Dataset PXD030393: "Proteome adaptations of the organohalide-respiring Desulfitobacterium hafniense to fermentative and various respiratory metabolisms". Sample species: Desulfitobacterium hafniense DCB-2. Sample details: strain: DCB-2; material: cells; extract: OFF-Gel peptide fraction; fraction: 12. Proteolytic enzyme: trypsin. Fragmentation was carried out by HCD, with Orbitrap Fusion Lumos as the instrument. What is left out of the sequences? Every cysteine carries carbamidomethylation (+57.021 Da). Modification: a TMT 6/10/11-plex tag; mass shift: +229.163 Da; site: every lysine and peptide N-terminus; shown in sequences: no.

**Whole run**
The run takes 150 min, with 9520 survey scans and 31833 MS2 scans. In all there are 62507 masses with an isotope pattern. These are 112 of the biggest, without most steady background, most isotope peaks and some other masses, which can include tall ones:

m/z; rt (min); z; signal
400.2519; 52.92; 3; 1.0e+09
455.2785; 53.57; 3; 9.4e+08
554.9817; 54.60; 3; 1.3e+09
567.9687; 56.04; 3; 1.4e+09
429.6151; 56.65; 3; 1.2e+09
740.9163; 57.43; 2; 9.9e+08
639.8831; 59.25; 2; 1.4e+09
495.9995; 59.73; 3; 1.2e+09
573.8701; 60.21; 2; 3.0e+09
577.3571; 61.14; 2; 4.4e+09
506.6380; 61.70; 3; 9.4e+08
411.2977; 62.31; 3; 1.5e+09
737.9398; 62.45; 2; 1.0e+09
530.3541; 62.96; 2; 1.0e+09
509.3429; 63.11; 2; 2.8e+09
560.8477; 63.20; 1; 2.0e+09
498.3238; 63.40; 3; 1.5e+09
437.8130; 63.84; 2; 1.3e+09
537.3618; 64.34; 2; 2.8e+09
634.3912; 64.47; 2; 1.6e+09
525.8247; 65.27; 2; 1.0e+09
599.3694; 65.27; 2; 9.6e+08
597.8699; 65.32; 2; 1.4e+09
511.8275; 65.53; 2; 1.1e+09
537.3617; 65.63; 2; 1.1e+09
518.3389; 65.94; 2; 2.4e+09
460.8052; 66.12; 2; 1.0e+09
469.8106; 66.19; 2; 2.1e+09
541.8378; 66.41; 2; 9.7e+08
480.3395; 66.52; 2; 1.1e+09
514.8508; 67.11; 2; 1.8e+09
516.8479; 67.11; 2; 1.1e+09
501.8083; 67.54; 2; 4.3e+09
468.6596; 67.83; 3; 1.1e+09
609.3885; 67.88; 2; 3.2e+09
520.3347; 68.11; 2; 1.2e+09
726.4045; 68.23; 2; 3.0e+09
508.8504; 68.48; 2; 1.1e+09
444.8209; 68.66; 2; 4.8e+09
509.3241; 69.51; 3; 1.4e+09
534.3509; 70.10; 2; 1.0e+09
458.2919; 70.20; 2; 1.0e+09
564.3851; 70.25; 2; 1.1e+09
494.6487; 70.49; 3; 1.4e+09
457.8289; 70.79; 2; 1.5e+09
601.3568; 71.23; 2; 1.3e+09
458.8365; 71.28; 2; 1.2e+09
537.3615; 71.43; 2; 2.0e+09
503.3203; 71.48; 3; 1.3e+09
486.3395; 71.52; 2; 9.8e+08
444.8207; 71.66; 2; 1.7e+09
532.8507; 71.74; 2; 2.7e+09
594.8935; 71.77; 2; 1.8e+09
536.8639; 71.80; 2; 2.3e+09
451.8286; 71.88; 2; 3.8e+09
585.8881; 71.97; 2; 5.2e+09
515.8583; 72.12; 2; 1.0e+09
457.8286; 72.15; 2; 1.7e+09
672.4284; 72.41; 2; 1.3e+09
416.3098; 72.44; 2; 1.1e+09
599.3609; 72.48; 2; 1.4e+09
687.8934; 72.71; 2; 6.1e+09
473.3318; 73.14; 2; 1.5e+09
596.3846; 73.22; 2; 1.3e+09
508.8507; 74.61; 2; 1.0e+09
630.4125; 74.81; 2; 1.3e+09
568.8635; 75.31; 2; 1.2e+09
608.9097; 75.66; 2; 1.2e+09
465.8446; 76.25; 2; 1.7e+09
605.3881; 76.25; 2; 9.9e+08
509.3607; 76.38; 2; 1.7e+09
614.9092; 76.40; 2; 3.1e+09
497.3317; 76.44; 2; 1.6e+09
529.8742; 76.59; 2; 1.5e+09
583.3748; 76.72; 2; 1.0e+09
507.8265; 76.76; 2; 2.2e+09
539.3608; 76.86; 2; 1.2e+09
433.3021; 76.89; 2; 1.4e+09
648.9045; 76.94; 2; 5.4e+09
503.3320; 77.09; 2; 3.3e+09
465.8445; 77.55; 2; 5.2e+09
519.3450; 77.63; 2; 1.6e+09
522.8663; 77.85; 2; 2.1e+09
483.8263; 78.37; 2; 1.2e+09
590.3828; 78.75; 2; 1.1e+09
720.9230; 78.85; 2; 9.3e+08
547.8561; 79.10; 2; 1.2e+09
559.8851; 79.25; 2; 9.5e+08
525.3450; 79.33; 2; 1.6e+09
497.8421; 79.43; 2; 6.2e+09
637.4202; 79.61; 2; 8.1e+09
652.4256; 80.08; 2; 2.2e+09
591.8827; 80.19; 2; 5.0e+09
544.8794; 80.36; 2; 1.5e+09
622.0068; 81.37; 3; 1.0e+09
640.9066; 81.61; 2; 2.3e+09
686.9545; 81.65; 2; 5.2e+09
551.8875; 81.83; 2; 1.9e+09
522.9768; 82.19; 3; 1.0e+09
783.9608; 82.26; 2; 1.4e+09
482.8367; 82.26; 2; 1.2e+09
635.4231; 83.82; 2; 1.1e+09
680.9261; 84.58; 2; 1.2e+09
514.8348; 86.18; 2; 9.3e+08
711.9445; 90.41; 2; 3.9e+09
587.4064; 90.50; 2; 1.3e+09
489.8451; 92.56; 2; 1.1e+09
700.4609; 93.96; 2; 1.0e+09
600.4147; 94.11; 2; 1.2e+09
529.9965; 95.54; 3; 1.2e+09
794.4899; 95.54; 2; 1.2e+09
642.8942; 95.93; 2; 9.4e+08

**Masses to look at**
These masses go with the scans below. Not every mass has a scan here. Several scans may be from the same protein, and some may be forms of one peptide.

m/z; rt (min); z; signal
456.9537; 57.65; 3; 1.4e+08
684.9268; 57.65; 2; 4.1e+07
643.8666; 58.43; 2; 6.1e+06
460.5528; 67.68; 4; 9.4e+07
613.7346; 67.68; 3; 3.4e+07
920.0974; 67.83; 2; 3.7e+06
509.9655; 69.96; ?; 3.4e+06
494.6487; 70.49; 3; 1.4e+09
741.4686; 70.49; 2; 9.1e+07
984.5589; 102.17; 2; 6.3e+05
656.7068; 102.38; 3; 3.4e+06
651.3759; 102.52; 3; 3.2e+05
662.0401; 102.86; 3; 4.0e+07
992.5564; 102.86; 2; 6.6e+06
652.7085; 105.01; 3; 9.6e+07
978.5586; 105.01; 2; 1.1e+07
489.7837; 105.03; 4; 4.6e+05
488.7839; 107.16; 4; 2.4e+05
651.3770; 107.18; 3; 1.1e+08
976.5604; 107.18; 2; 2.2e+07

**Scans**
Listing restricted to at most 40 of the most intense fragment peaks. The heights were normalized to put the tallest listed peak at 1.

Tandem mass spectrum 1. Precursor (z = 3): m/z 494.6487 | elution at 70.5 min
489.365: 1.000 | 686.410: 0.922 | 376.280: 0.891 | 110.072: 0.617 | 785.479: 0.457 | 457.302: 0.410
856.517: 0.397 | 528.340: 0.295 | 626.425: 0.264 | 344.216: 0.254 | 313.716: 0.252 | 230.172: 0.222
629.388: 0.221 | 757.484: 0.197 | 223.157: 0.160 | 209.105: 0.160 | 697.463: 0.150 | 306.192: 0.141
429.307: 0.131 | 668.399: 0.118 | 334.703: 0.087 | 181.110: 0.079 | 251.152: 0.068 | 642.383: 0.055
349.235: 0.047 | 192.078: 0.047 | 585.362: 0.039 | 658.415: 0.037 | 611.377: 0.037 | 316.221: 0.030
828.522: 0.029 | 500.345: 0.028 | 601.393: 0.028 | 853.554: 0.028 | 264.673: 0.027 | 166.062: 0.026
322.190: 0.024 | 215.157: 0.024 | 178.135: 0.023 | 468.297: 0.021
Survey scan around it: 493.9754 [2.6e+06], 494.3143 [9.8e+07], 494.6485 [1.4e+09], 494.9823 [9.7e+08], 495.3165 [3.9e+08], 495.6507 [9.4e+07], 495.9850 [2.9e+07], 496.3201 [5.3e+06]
Marked peaks:
- 489.37: y2
- 686.41: b5
- 376.28: y1
- 110.07: imm H
- 785.48: b6
- 457.30: b2
- 856.52: b7
- 528.34: b3
- 626.43: y3
- 344.22: b1
- 313.72: y3++
- 230.17: intact tag
- 629.39: b4
- 757.48: a6
- 223.16: internal-HI-CO
- 209.11: internal-AH
- 697.46: y4
- 429.31: a2
- 668.40: b5-H2O
- 181.11: internal-AH-CO
- 251.15: internal-HI
- 349.24: y4++
- 658.42: a5
- 611.38: b4-H2O
- 316.22: a1
- 828.52: a7
- 500.35: a3
- 601.39: a4
- 853.55: y6
- 322.19: internal-AHI
Candidate: NIATGVAHIK
Estimated confidence: 99%

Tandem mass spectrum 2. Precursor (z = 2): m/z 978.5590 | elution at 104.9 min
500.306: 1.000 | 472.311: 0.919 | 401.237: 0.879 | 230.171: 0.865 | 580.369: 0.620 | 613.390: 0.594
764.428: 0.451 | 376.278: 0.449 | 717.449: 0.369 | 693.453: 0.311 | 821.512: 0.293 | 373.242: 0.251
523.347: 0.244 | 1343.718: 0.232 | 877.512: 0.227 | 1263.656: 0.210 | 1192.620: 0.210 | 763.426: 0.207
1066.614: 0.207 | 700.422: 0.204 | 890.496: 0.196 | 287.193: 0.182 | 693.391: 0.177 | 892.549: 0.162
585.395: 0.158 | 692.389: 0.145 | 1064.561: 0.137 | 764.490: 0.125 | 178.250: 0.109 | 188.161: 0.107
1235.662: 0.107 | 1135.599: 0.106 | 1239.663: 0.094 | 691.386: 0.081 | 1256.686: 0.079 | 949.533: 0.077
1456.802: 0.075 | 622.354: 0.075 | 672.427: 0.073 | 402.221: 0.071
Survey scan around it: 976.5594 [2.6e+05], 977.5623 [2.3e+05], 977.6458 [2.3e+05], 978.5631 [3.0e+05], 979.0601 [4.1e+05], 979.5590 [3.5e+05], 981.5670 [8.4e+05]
Marked peaks:
- 500.31: b3
- 472.31: a3
- 401.24: b2
- 230.17: intact tag
- 580.37: y3
- 613.39: b4
- 376.28: y1
- 693.45: y4
- 821.51: y6
- 373.24: a2
- 523.35: y2
- 1343.72: y11
- 1263.66: b11
- 1192.62: b10
- 1066.61: y9
- 700.42: b5
- 890.50: b6
- 287.19: b1
- 892.55: y7
- 585.40: a4
- 1064.56: b8
- 764.49: y5
- 1235.66: a11
- 1135.60: b9
- 1239.66: y10-NH3
- 1256.69: y10
- 1456.80: y12
- 672.43: a5
Candidate: GNVISW[Trp->Kynurenin]SSAGALGFK
Estimated confidence: 90%

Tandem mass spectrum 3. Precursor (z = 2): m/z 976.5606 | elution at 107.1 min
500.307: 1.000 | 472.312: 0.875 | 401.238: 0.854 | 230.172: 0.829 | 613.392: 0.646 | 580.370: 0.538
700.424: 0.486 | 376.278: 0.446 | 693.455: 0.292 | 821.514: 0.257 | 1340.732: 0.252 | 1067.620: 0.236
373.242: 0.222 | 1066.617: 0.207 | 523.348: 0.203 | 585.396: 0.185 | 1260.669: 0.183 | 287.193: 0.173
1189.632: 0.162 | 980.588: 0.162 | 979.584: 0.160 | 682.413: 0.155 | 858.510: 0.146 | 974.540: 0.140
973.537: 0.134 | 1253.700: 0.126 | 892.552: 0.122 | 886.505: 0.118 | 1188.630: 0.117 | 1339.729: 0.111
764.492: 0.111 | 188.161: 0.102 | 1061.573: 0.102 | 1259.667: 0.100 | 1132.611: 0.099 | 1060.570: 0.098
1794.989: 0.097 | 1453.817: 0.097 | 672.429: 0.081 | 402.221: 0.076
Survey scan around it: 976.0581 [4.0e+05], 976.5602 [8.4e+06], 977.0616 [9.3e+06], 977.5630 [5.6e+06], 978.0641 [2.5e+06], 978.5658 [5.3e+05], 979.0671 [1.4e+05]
Compared with scan 2, the neutral mass is about 4.00 Da lighter. The peaks in common include scan 2's y1, y2, y3, y4, y5, y6, y7 and y9. Shifted by that mass: scan 2's b6 to 886.51, b8 to 1060.57, b10 to 1188.63, b11 to 1259.67, y11 to 1339.73.
Marked peaks:
- 500.31: b3
- 472.31: a3
- 401.24: b2
- 230.17: intact tag
- 613.39: b4
- 580.37: y3
- 700.42: b5
- 376.28: y1
- 693.46: y4
- 821.51: y6
- 1067.62: y9 isotope
- 373.24: a2
- 1066.62: y9
- 523.35: y2
- 585.40: a4
- 287.19: b1
- 1189.63: b10 isotope
- 980.59: y8 isotope
- 979.58: y8
- 682.41: b5-H2O
- 858.51: a6
- 974.54: b7 isotope
- 973.54: b7
- 892.55: y7
- 886.51: b6
- 1188.63: b10
- 1339.73: y11
- 764.49: y5
- 1061.57: b8 isotope
- 1259.67: b11
- 1060.57: b8
- 672.43: a5
Candidate: GNVISWSSAGALGFK
Estimated confidence: 99%

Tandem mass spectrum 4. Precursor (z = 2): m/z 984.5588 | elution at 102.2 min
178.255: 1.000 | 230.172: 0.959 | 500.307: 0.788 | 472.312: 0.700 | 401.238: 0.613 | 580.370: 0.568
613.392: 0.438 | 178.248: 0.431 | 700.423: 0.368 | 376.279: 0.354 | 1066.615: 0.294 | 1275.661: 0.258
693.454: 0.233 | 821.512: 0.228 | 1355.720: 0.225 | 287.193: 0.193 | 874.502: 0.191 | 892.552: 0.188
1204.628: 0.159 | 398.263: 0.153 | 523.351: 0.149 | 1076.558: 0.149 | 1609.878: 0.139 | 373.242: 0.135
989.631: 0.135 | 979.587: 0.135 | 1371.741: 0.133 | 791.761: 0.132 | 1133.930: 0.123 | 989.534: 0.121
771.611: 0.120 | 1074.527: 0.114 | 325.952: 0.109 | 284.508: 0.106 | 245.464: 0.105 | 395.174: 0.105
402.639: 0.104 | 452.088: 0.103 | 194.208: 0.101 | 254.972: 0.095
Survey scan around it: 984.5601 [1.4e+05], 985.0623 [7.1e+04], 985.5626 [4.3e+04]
Compared with scan 3, the neutral mass is about 16.00 Da heavier. The peaks in common include that scan's y1, y2, y3, y4, y6, y7, y8 and y9. Moved by the same mass: that scan's b7 to 989.53, b8 to 1076.56, b10 to 1204.63, b11 to 1275.66, y11 to 1355.72.
Marked peaks:
- 230.17: intact tag
- 500.31: b3
- 472.31: a3
- 401.24: b2
- 580.37: y3
- 613.39: b4
- 700.42: b5
- 376.28: y1
- 1066.62: y9
- 1275.66: b11
- 693.45: y4
- 821.51: y6
- 1355.72: y11
- 287.19: b1
- 892.55: y7
- 1204.63: b10
- 523.35: y2
- 1076.56: b8
- 373.24: a2
- 979.59: y8
- 989.53: b7
Candidate: GNVISW[Oxidation]SSAGALGFK
Estimated confidence: 90%

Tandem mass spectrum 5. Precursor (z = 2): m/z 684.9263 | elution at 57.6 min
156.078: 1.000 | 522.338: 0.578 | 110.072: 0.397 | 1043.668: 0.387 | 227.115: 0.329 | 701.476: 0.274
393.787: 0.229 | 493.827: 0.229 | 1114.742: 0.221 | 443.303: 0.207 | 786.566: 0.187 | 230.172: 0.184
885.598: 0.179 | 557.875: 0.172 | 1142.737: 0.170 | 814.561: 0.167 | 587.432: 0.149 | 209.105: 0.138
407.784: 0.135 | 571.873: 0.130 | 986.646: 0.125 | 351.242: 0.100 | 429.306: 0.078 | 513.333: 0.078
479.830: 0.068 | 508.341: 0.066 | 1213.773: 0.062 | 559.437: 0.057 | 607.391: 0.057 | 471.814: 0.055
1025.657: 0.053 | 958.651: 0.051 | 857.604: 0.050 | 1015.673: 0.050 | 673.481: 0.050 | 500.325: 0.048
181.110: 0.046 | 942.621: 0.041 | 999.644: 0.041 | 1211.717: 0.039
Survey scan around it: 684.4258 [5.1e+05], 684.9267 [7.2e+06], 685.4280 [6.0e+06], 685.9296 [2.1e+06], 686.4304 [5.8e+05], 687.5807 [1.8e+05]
Marked peaks:
- 156.08: y1
- 522.34: b6++
- 110.07: imm H
- 1043.67: b6
- 227.12: y2
- 701.48: b2
- 493.83: b5++
- 1114.74: a7
- 443.30: b4++
- 786.57: a3
- 230.17: intact tag
- 885.60: b4
- 1142.74: b7
- 814.56: b3
- 587.43: b1
- 209.11: y2-H2O
- 571.87: b7++
- 986.65: b5
- 513.33: b6-H2O++
- 1213.77: b8
- 559.44: a1
- 607.39: b8++
- 1025.66: b6-H2O
- 958.65: a5
- 857.60: a4
- 1015.67: a6
- 673.48: a2
Candidate: KNIATGVAH
Estimated confidence: 99%

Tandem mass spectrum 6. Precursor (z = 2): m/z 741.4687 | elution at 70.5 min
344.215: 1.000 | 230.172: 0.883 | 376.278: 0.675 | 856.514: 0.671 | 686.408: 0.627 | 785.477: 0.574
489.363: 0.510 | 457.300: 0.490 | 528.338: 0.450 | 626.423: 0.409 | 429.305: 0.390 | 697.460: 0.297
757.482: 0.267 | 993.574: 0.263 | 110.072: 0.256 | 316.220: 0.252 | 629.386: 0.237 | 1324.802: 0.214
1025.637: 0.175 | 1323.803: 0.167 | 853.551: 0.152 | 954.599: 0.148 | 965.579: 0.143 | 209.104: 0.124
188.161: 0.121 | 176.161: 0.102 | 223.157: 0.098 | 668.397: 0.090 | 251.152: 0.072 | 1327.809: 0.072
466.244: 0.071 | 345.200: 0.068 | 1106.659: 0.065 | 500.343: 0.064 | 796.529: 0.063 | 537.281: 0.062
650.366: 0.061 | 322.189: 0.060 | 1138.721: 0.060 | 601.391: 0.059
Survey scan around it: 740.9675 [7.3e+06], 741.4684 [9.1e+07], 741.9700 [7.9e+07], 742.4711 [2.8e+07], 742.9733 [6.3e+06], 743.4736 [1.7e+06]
The same neutral mass as scan 1, at another charge and at about the same time. Recurring here: scan 1's b5, b6, b7, y1, y2, y3, y4 and y6.
Marked peaks:
- 344.22: b1
- 230.17: intact tag
- 376.28: y1
- 856.51: b7
- 686.41: b5
- 785.48: b6
- 489.36: y2
- 457.30: b2
- 528.34: b3
- 626.42: y3
- 429.31: a2
- 697.46: y4
- 757.48: a6
- 993.57: b8
- 110.07: imm H
- 316.22: a1
- 629.39: b4
- 1025.64: y8
- 853.55: y6
- 954.60: y7
- 965.58: a8
- 209.10: internal-AH
- 223.16: internal-HI-CO
- 668.40: b5-H2O
- 251.15: internal-HI
- 1106.66: b9
- 500.34: a3
- 796.53: y5
- 322.19: internal-AHI
- 1138.72: y9
- 601.39: a4
Candidate: NIATGVAHIK
Estimated confidence: 99%

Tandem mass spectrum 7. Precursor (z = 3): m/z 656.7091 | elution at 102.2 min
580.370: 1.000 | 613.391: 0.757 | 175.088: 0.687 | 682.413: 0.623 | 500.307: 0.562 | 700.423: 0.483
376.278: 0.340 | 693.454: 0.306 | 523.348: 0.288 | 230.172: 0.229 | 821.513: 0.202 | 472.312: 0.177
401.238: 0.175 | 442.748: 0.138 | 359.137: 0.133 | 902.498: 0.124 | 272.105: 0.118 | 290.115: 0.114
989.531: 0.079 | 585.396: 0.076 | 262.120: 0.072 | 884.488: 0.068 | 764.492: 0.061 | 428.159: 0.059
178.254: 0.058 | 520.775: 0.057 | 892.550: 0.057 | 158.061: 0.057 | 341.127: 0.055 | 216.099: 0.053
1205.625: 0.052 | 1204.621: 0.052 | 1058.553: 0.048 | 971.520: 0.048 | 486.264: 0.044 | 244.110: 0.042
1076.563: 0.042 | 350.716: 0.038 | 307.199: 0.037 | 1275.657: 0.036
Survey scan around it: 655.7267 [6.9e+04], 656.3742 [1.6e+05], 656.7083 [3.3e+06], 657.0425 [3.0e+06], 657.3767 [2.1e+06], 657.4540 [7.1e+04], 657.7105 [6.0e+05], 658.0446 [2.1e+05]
The same neutral mass as scan 4, in a different charge state and at about the same time. The peaks in common include scan 4's b10, b11, y1, y2, y3, y4, y6 and y7.
Marked peaks:
- 580.37: y3
- 613.39: b4
- 682.41: b5-H2O
- 500.31: b3
- 700.42: b5
- 376.28: y1
- 693.45: y4
- 523.35: y2
- 230.17: intact tag
- 821.51: y6
- 472.31: a3
- 401.24: b2
- 902.50: b6
- 272.11: internal-SW[Oxidation]-H2O
- 290.12: internal-SW[Oxidation]
- 989.53: b7
- 585.40: a4
- 262.12: internal-SW[Oxidation]-CO
- 884.49: b6-H2O
- 764.49: y5
- 892.55: y7
- 216.10: internal-SAG
- 1205.63: b10 isotope
- 1204.62: b10
- 1058.55: b8-H2O
- 971.52: b7-H2O
- 1076.56: b8
- 1275.66: b11
Candidate: GNVISW[Oxidation]SSAGALGFK
Estimated confidence: 90%

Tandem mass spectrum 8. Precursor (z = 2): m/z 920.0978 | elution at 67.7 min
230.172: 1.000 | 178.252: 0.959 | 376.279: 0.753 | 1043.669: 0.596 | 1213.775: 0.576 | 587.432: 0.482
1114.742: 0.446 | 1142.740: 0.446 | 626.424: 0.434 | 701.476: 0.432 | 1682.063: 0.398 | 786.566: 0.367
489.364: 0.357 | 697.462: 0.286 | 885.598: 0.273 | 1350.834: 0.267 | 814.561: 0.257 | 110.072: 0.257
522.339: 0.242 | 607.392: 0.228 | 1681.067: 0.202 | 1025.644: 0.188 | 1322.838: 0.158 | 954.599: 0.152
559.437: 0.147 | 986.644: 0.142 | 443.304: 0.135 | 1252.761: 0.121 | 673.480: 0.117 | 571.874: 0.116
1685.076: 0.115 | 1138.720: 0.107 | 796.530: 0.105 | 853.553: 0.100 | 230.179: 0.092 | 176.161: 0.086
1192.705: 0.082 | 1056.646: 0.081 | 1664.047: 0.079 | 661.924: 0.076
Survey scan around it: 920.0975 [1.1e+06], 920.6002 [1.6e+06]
Compared with scan 1, this peptide measures about 357.26 Da heavier. Recurring here: scan 1's y1, y2, y3, y4 and y6. Moved by the same mass: that scan's b1 to 701.48 (b2 here), b2 to 814.56 (b3 here), b3 to 885.60 (b4 here), b4 to 986.64 (b5 here), b5 to 1043.67 (b6 here).
Marked peaks:
- 230.17: intact tag
- 376.28: y1
- 1043.67: b6
- 1213.78: b8
- 587.43: b1
- 1114.74: a7
- 1142.74: b7
- 626.42: y3
- 701.48: b2
- 786.57: a3
- 489.36: y2
- 697.46: y4
- 885.60: b4
- 1350.83: b9
- 814.56: b3
- 110.07: imm H
- 522.34: b6++
- 607.39: b8++
- 1025.64: y8
- 1322.84: a9
- 954.60: y7
- 559.44: a1
- 986.64: b5
- 1252.76: y10
- 673.48: a2
- 571.87: b7++
- 1138.72: y9
- 796.53: y5
- 853.55: y6
Candidate: KNIATGVAHIK
Estimated confidence: 99%

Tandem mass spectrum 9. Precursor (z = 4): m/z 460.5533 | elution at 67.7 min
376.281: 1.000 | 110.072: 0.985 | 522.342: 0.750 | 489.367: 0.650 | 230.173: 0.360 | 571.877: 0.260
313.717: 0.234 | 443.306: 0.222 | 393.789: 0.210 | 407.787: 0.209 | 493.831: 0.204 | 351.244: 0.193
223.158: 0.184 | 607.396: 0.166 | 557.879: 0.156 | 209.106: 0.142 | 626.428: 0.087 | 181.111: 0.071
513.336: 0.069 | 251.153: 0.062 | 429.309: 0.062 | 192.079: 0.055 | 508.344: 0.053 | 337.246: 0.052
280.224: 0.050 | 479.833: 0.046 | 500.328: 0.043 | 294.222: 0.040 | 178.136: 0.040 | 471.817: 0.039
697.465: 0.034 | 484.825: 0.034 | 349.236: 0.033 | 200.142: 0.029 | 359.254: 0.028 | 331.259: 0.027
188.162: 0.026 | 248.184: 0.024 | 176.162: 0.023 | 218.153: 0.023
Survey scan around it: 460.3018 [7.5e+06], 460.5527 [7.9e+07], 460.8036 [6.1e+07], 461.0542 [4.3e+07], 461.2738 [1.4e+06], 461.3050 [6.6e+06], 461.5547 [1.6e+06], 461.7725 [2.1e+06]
Same neutral mass as scan 8, in a different charge state and at about the same time. The peaks in common include that scan's b6++, b7++, b8++, y1, y2, y3 and y4.
Marked peaks:
- 376.28: y1
- 110.07: imm H
- 522.34: b6++
- 489.37: y2
- 230.17: intact tag
- 571.88: b7++
- 313.72: y3++
- 443.31: b4++
- 407.79: b3++
- 493.83: b5++
- 351.24: b2++
- 223.16: internal-HI-CO
- 607.40: b8++
- 209.11: internal-AH
- 626.43: y3
- 181.11: internal-AH-CO
- 513.34: b6-H2O++
- 251.15: internal-HI
- 294.22: b1++
- 697.47: y4
- 484.83: b5-H2O++
- 349.24: y4++
- 359.25: y1-NH3
Candidate: KNIATGVAHIK
Estimated confidence: 99%

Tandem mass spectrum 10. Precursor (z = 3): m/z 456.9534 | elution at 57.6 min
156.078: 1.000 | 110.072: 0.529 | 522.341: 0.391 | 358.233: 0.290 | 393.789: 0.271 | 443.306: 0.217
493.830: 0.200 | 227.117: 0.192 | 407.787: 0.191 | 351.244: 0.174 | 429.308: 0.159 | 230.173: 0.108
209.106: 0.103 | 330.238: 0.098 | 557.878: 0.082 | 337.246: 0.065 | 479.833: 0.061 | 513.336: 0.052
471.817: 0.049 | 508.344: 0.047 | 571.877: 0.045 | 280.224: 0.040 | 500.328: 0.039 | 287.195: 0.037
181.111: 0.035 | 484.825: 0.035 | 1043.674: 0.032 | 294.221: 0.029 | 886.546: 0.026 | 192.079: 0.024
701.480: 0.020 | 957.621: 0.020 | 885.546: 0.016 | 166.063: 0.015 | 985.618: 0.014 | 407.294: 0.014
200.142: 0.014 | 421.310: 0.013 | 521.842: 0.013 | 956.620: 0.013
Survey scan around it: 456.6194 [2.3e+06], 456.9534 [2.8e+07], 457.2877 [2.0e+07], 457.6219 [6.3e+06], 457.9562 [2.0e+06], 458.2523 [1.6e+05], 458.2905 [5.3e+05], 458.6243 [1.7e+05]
The same neutral mass as scan 5, in a different charge state and at about the same time. Shared peaks include that scan's b2, b4++, b5++, b6, b6++, b7++, y1 and y2.
Marked peaks:
- 156.08: y1
- 110.07: imm H
- 522.34: b6++
- 443.31: b4++
- 493.83: b5++
- 227.12: y2
- 407.79: b3++
- 351.24: b2++
- 230.17: intact tag
- 209.11: y2-H2O
- 513.34: b6-H2O++
- 571.88: b7++
- 484.83: b5-H2O++
- 1043.67: b6
- 294.22: b1++
- 701.48: b2
Candidate: KNIATGVAH
Estimated confidence: 99%

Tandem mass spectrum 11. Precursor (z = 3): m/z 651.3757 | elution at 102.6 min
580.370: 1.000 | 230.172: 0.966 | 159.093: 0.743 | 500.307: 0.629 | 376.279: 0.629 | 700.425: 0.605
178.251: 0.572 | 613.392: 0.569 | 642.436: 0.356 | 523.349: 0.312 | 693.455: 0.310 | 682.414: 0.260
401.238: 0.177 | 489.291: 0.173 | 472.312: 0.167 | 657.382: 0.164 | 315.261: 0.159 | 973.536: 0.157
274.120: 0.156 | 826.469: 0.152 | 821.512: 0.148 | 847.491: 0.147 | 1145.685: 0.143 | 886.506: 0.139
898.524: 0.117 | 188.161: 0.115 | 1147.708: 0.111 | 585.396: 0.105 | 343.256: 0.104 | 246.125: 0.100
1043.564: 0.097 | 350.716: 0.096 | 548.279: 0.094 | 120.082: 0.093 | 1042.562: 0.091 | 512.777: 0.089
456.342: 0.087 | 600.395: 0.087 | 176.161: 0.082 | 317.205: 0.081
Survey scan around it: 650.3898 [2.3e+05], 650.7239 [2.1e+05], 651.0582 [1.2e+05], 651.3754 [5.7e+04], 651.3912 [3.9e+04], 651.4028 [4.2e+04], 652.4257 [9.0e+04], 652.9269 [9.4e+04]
Same neutral mass as scan 3, in a different charge state, but 5 min earlier. The peaks in common include scan 3's b5, b6, b7, y1, y2, y3, y4 and y6.
Marked peaks:
- 580.37: y3
- 230.17: intact tag
- 159.09: imm W
- 500.31: b3
- 376.28: y1
- 700.43: b5
- 613.39: b4
- 523.35: y2
- 693.46: y4
- 682.41: b5-H2O
- 401.24: b2
- 472.31: a3
- 973.54: b7
- 274.12: internal-SW
- 821.51: y6
- 886.51: b6
- 585.40: a4
- 246.13: internal-SW-CO
- 1043.56: b8-H2O isotope
- 120.08: imm F
- 1042.56: b8-H2O
Candidate: GNVISWSSAGALGFK
Estimated confidence: 99%

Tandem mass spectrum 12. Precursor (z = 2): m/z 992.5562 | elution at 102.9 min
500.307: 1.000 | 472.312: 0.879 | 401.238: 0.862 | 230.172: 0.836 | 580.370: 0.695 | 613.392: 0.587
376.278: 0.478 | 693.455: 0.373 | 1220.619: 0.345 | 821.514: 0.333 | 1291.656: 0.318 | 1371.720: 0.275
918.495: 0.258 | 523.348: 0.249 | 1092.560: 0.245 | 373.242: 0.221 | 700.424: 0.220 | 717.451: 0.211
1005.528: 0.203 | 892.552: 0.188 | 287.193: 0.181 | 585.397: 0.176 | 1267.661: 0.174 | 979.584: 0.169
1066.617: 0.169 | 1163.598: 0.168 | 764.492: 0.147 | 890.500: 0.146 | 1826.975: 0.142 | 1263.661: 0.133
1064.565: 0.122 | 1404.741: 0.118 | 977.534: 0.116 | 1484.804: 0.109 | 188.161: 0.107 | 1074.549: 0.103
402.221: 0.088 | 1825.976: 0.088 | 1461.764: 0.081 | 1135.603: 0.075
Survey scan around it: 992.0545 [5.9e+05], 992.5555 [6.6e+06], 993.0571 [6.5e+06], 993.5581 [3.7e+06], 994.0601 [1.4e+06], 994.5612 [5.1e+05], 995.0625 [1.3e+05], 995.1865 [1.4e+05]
Against scan 3, this peptide measures about 31.99 Da heavier. The peaks in common include that scan's y2, y3, y4, y5, y6, y7, y8 and y9. Shifted by that mass: that scan's b6 to 918.50, b7 to 1005.53, b8 to 1092.56, b10 to 1220.62, b11 to 1291.66.
Marked peaks:
- 500.31: b3
- 472.31: a3
- 401.24: b2
- 230.17: intact tag
- 580.37: y3
- 613.39: b4
- 376.28: y1
- 693.46: y4
- 1220.62: b10
- 821.51: y6
- 1291.66: b11
- 1371.72: y11
- 918.50: b6
- 523.35: y2
- 1092.56: b8
- 373.24: a2
- 700.42: b5
- 1005.53: b7
- 892.55: y7
- 287.19: b1
- 585.40: a4
- 1267.66: y10-NH3
- 979.58: y8
- 1066.62: y9
- 1163.60: b9
- 764.49: y5
- 890.50: a6
- 1263.66: a11
- 1064.57: a8
- 1404.74: b12
- 977.53: a7
- 1484.80: y12
- 1074.55: b8-H2O
- 1461.76: b13
- 1135.60: a9
Candidate: GNVISW[Dioxidation]SSAGALGFK
Estimated confidence: 90%

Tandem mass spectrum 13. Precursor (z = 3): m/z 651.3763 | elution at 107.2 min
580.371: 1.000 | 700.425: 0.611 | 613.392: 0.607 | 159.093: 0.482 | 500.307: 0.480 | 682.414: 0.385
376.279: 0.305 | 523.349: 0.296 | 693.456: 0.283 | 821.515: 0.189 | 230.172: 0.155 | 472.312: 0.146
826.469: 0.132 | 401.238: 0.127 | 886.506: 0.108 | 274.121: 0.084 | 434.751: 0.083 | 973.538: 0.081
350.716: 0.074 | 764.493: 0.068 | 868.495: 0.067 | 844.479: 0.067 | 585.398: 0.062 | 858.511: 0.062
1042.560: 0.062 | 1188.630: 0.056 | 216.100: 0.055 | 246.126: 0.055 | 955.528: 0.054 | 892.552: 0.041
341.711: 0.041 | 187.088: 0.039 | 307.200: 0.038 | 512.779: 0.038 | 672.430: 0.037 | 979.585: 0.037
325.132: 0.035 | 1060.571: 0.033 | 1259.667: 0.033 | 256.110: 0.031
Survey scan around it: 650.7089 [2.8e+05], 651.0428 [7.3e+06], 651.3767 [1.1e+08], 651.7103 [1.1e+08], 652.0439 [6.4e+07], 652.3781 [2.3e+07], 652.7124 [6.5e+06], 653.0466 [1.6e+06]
Same neutral mass as scan 3, at another charge and at about the same time. The peaks in common include scan 3's y1, y2, y3, y4, y5, y6, y7 and y8.
Marked peaks:
- 580.37: y3
- 700.43: b5
- 613.39: b4
- 159.09: imm W
- 500.31: b3
- 682.41: b5-H2O
- 376.28: y1
- 523.35: y2
- 693.46: y4
- 821.52: y6
- 230.17: intact tag
- 472.31: a3
- 401.24: b2
- 886.51: b6
- 274.12: internal-SW
- 973.54: b7
- 764.49: y5
- 868.50: b6-H2O
- 585.40: a4
- 858.51: a6
- 1042.56: b8-H2O
- 1188.63: b10
- 216.10: internal-SAG
- 246.13: internal-SW-CO
- 955.53: b7-H2O
- 892.55: y7
- 672.43: a5
- 979.59: y8
- 1060.57: b8
- 1259.67: b11
- 256.11: internal-SW-H2O
Candidate: GNVISWSSAGALGFK
Estimated confidence: 99%

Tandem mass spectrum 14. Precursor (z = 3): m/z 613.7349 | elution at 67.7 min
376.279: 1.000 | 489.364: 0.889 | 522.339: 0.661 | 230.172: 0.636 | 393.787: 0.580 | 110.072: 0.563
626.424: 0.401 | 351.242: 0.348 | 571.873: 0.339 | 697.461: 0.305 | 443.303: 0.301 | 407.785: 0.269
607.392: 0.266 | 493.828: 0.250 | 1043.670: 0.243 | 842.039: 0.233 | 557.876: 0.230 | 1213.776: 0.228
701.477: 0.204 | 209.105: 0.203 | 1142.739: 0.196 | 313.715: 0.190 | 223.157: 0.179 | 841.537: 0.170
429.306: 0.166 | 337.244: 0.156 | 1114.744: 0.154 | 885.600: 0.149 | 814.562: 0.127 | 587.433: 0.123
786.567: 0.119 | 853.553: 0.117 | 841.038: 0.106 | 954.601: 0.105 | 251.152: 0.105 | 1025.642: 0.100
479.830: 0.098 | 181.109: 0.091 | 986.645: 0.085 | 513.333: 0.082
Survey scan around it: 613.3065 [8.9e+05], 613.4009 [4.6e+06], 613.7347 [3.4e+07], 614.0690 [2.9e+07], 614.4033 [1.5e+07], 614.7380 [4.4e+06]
Same neutral mass as scan 9, at another charge and at about the same time. Shared peaks include that scan's b6++, b7++, b8++, y1, y2, y3, y3++ and y4.
Marked peaks:
- 376.28: y1
- 489.36: y2
- 522.34: b6++
- 230.17: intact tag
- 110.07: imm H
- 626.42: y3
- 351.24: b2++
- 571.87: b7++
- 697.46: y4
- 443.30: b4++
- 407.79: b3++
- 607.39: b8++
- 493.83: b5++
- 1043.67: b6
- 1213.78: b8
- 701.48: b2
- 209.11: internal-AH
- 1142.74: b7
- 313.72: y3++
- 223.16: internal-HI-CO
- 1114.74: a7
- 885.60: b4
- 814.56: b3
- 587.43: b1
- 786.57: a3
- 853.55: y6
- 954.60: y7
- 251.15: internal-HI
- 1025.64: y8
- 181.11: internal-AH-CO
- 986.65: b5
- 513.33: b6-H2O++
Candidate: KNIATGVAHIK
Estimated confidence: 99%

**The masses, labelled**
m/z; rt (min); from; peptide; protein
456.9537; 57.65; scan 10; KNIATGVAH; rpsK
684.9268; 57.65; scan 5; KNIATGVAH; rpsK
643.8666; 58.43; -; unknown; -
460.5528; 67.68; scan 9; KNIATGVAHIK; rpsK
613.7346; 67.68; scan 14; KNIATGVAHIK; rpsK
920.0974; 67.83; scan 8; KNIATGVAHIK; rpsK
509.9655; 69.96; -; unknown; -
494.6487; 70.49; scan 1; NIATGVAHIK; rpsK
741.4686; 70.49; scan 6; NIATGVAHIK; rpsK
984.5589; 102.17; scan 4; GNVISW[Oxidation]SSAGALGFK; rpsK
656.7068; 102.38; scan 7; GNVISW[Oxidation]SSAGALGFK; rpsK
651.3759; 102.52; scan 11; GNVISWSSAGALGFK; rpsK
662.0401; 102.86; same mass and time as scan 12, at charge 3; GNVISW[Dioxidation]SSAGALGFK; rpsK
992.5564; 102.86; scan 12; GNVISW[Dioxidation]SSAGALGFK; rpsK
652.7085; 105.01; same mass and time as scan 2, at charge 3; GNVISW[Trp->Kynurenin]SSAGALGFK; rpsK
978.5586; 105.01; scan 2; GNVISW[Trp->Kynurenin]SSAGALGFK; rpsK
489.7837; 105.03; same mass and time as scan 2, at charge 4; GNVISW[Trp->Kynurenin]SSAGALGFK; rpsK
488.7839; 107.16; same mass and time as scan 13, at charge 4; GNVISWSSAGALGFK; rpsK
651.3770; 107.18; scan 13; GNVISWSSAGALGFK; rpsK
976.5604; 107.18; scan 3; GNVISWSSAGALGFK; rpsK

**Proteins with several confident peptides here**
- Scans 1, 2, 3, 4, 5, 6, 7, 8, 9, 10, 11, 12, 13 and 14: 4 peptides of Small ribosomal subunit protein uS11 (rpsK, B8G1Z2). These scans cover residues 14-24 and 39-53 of its 129 residues.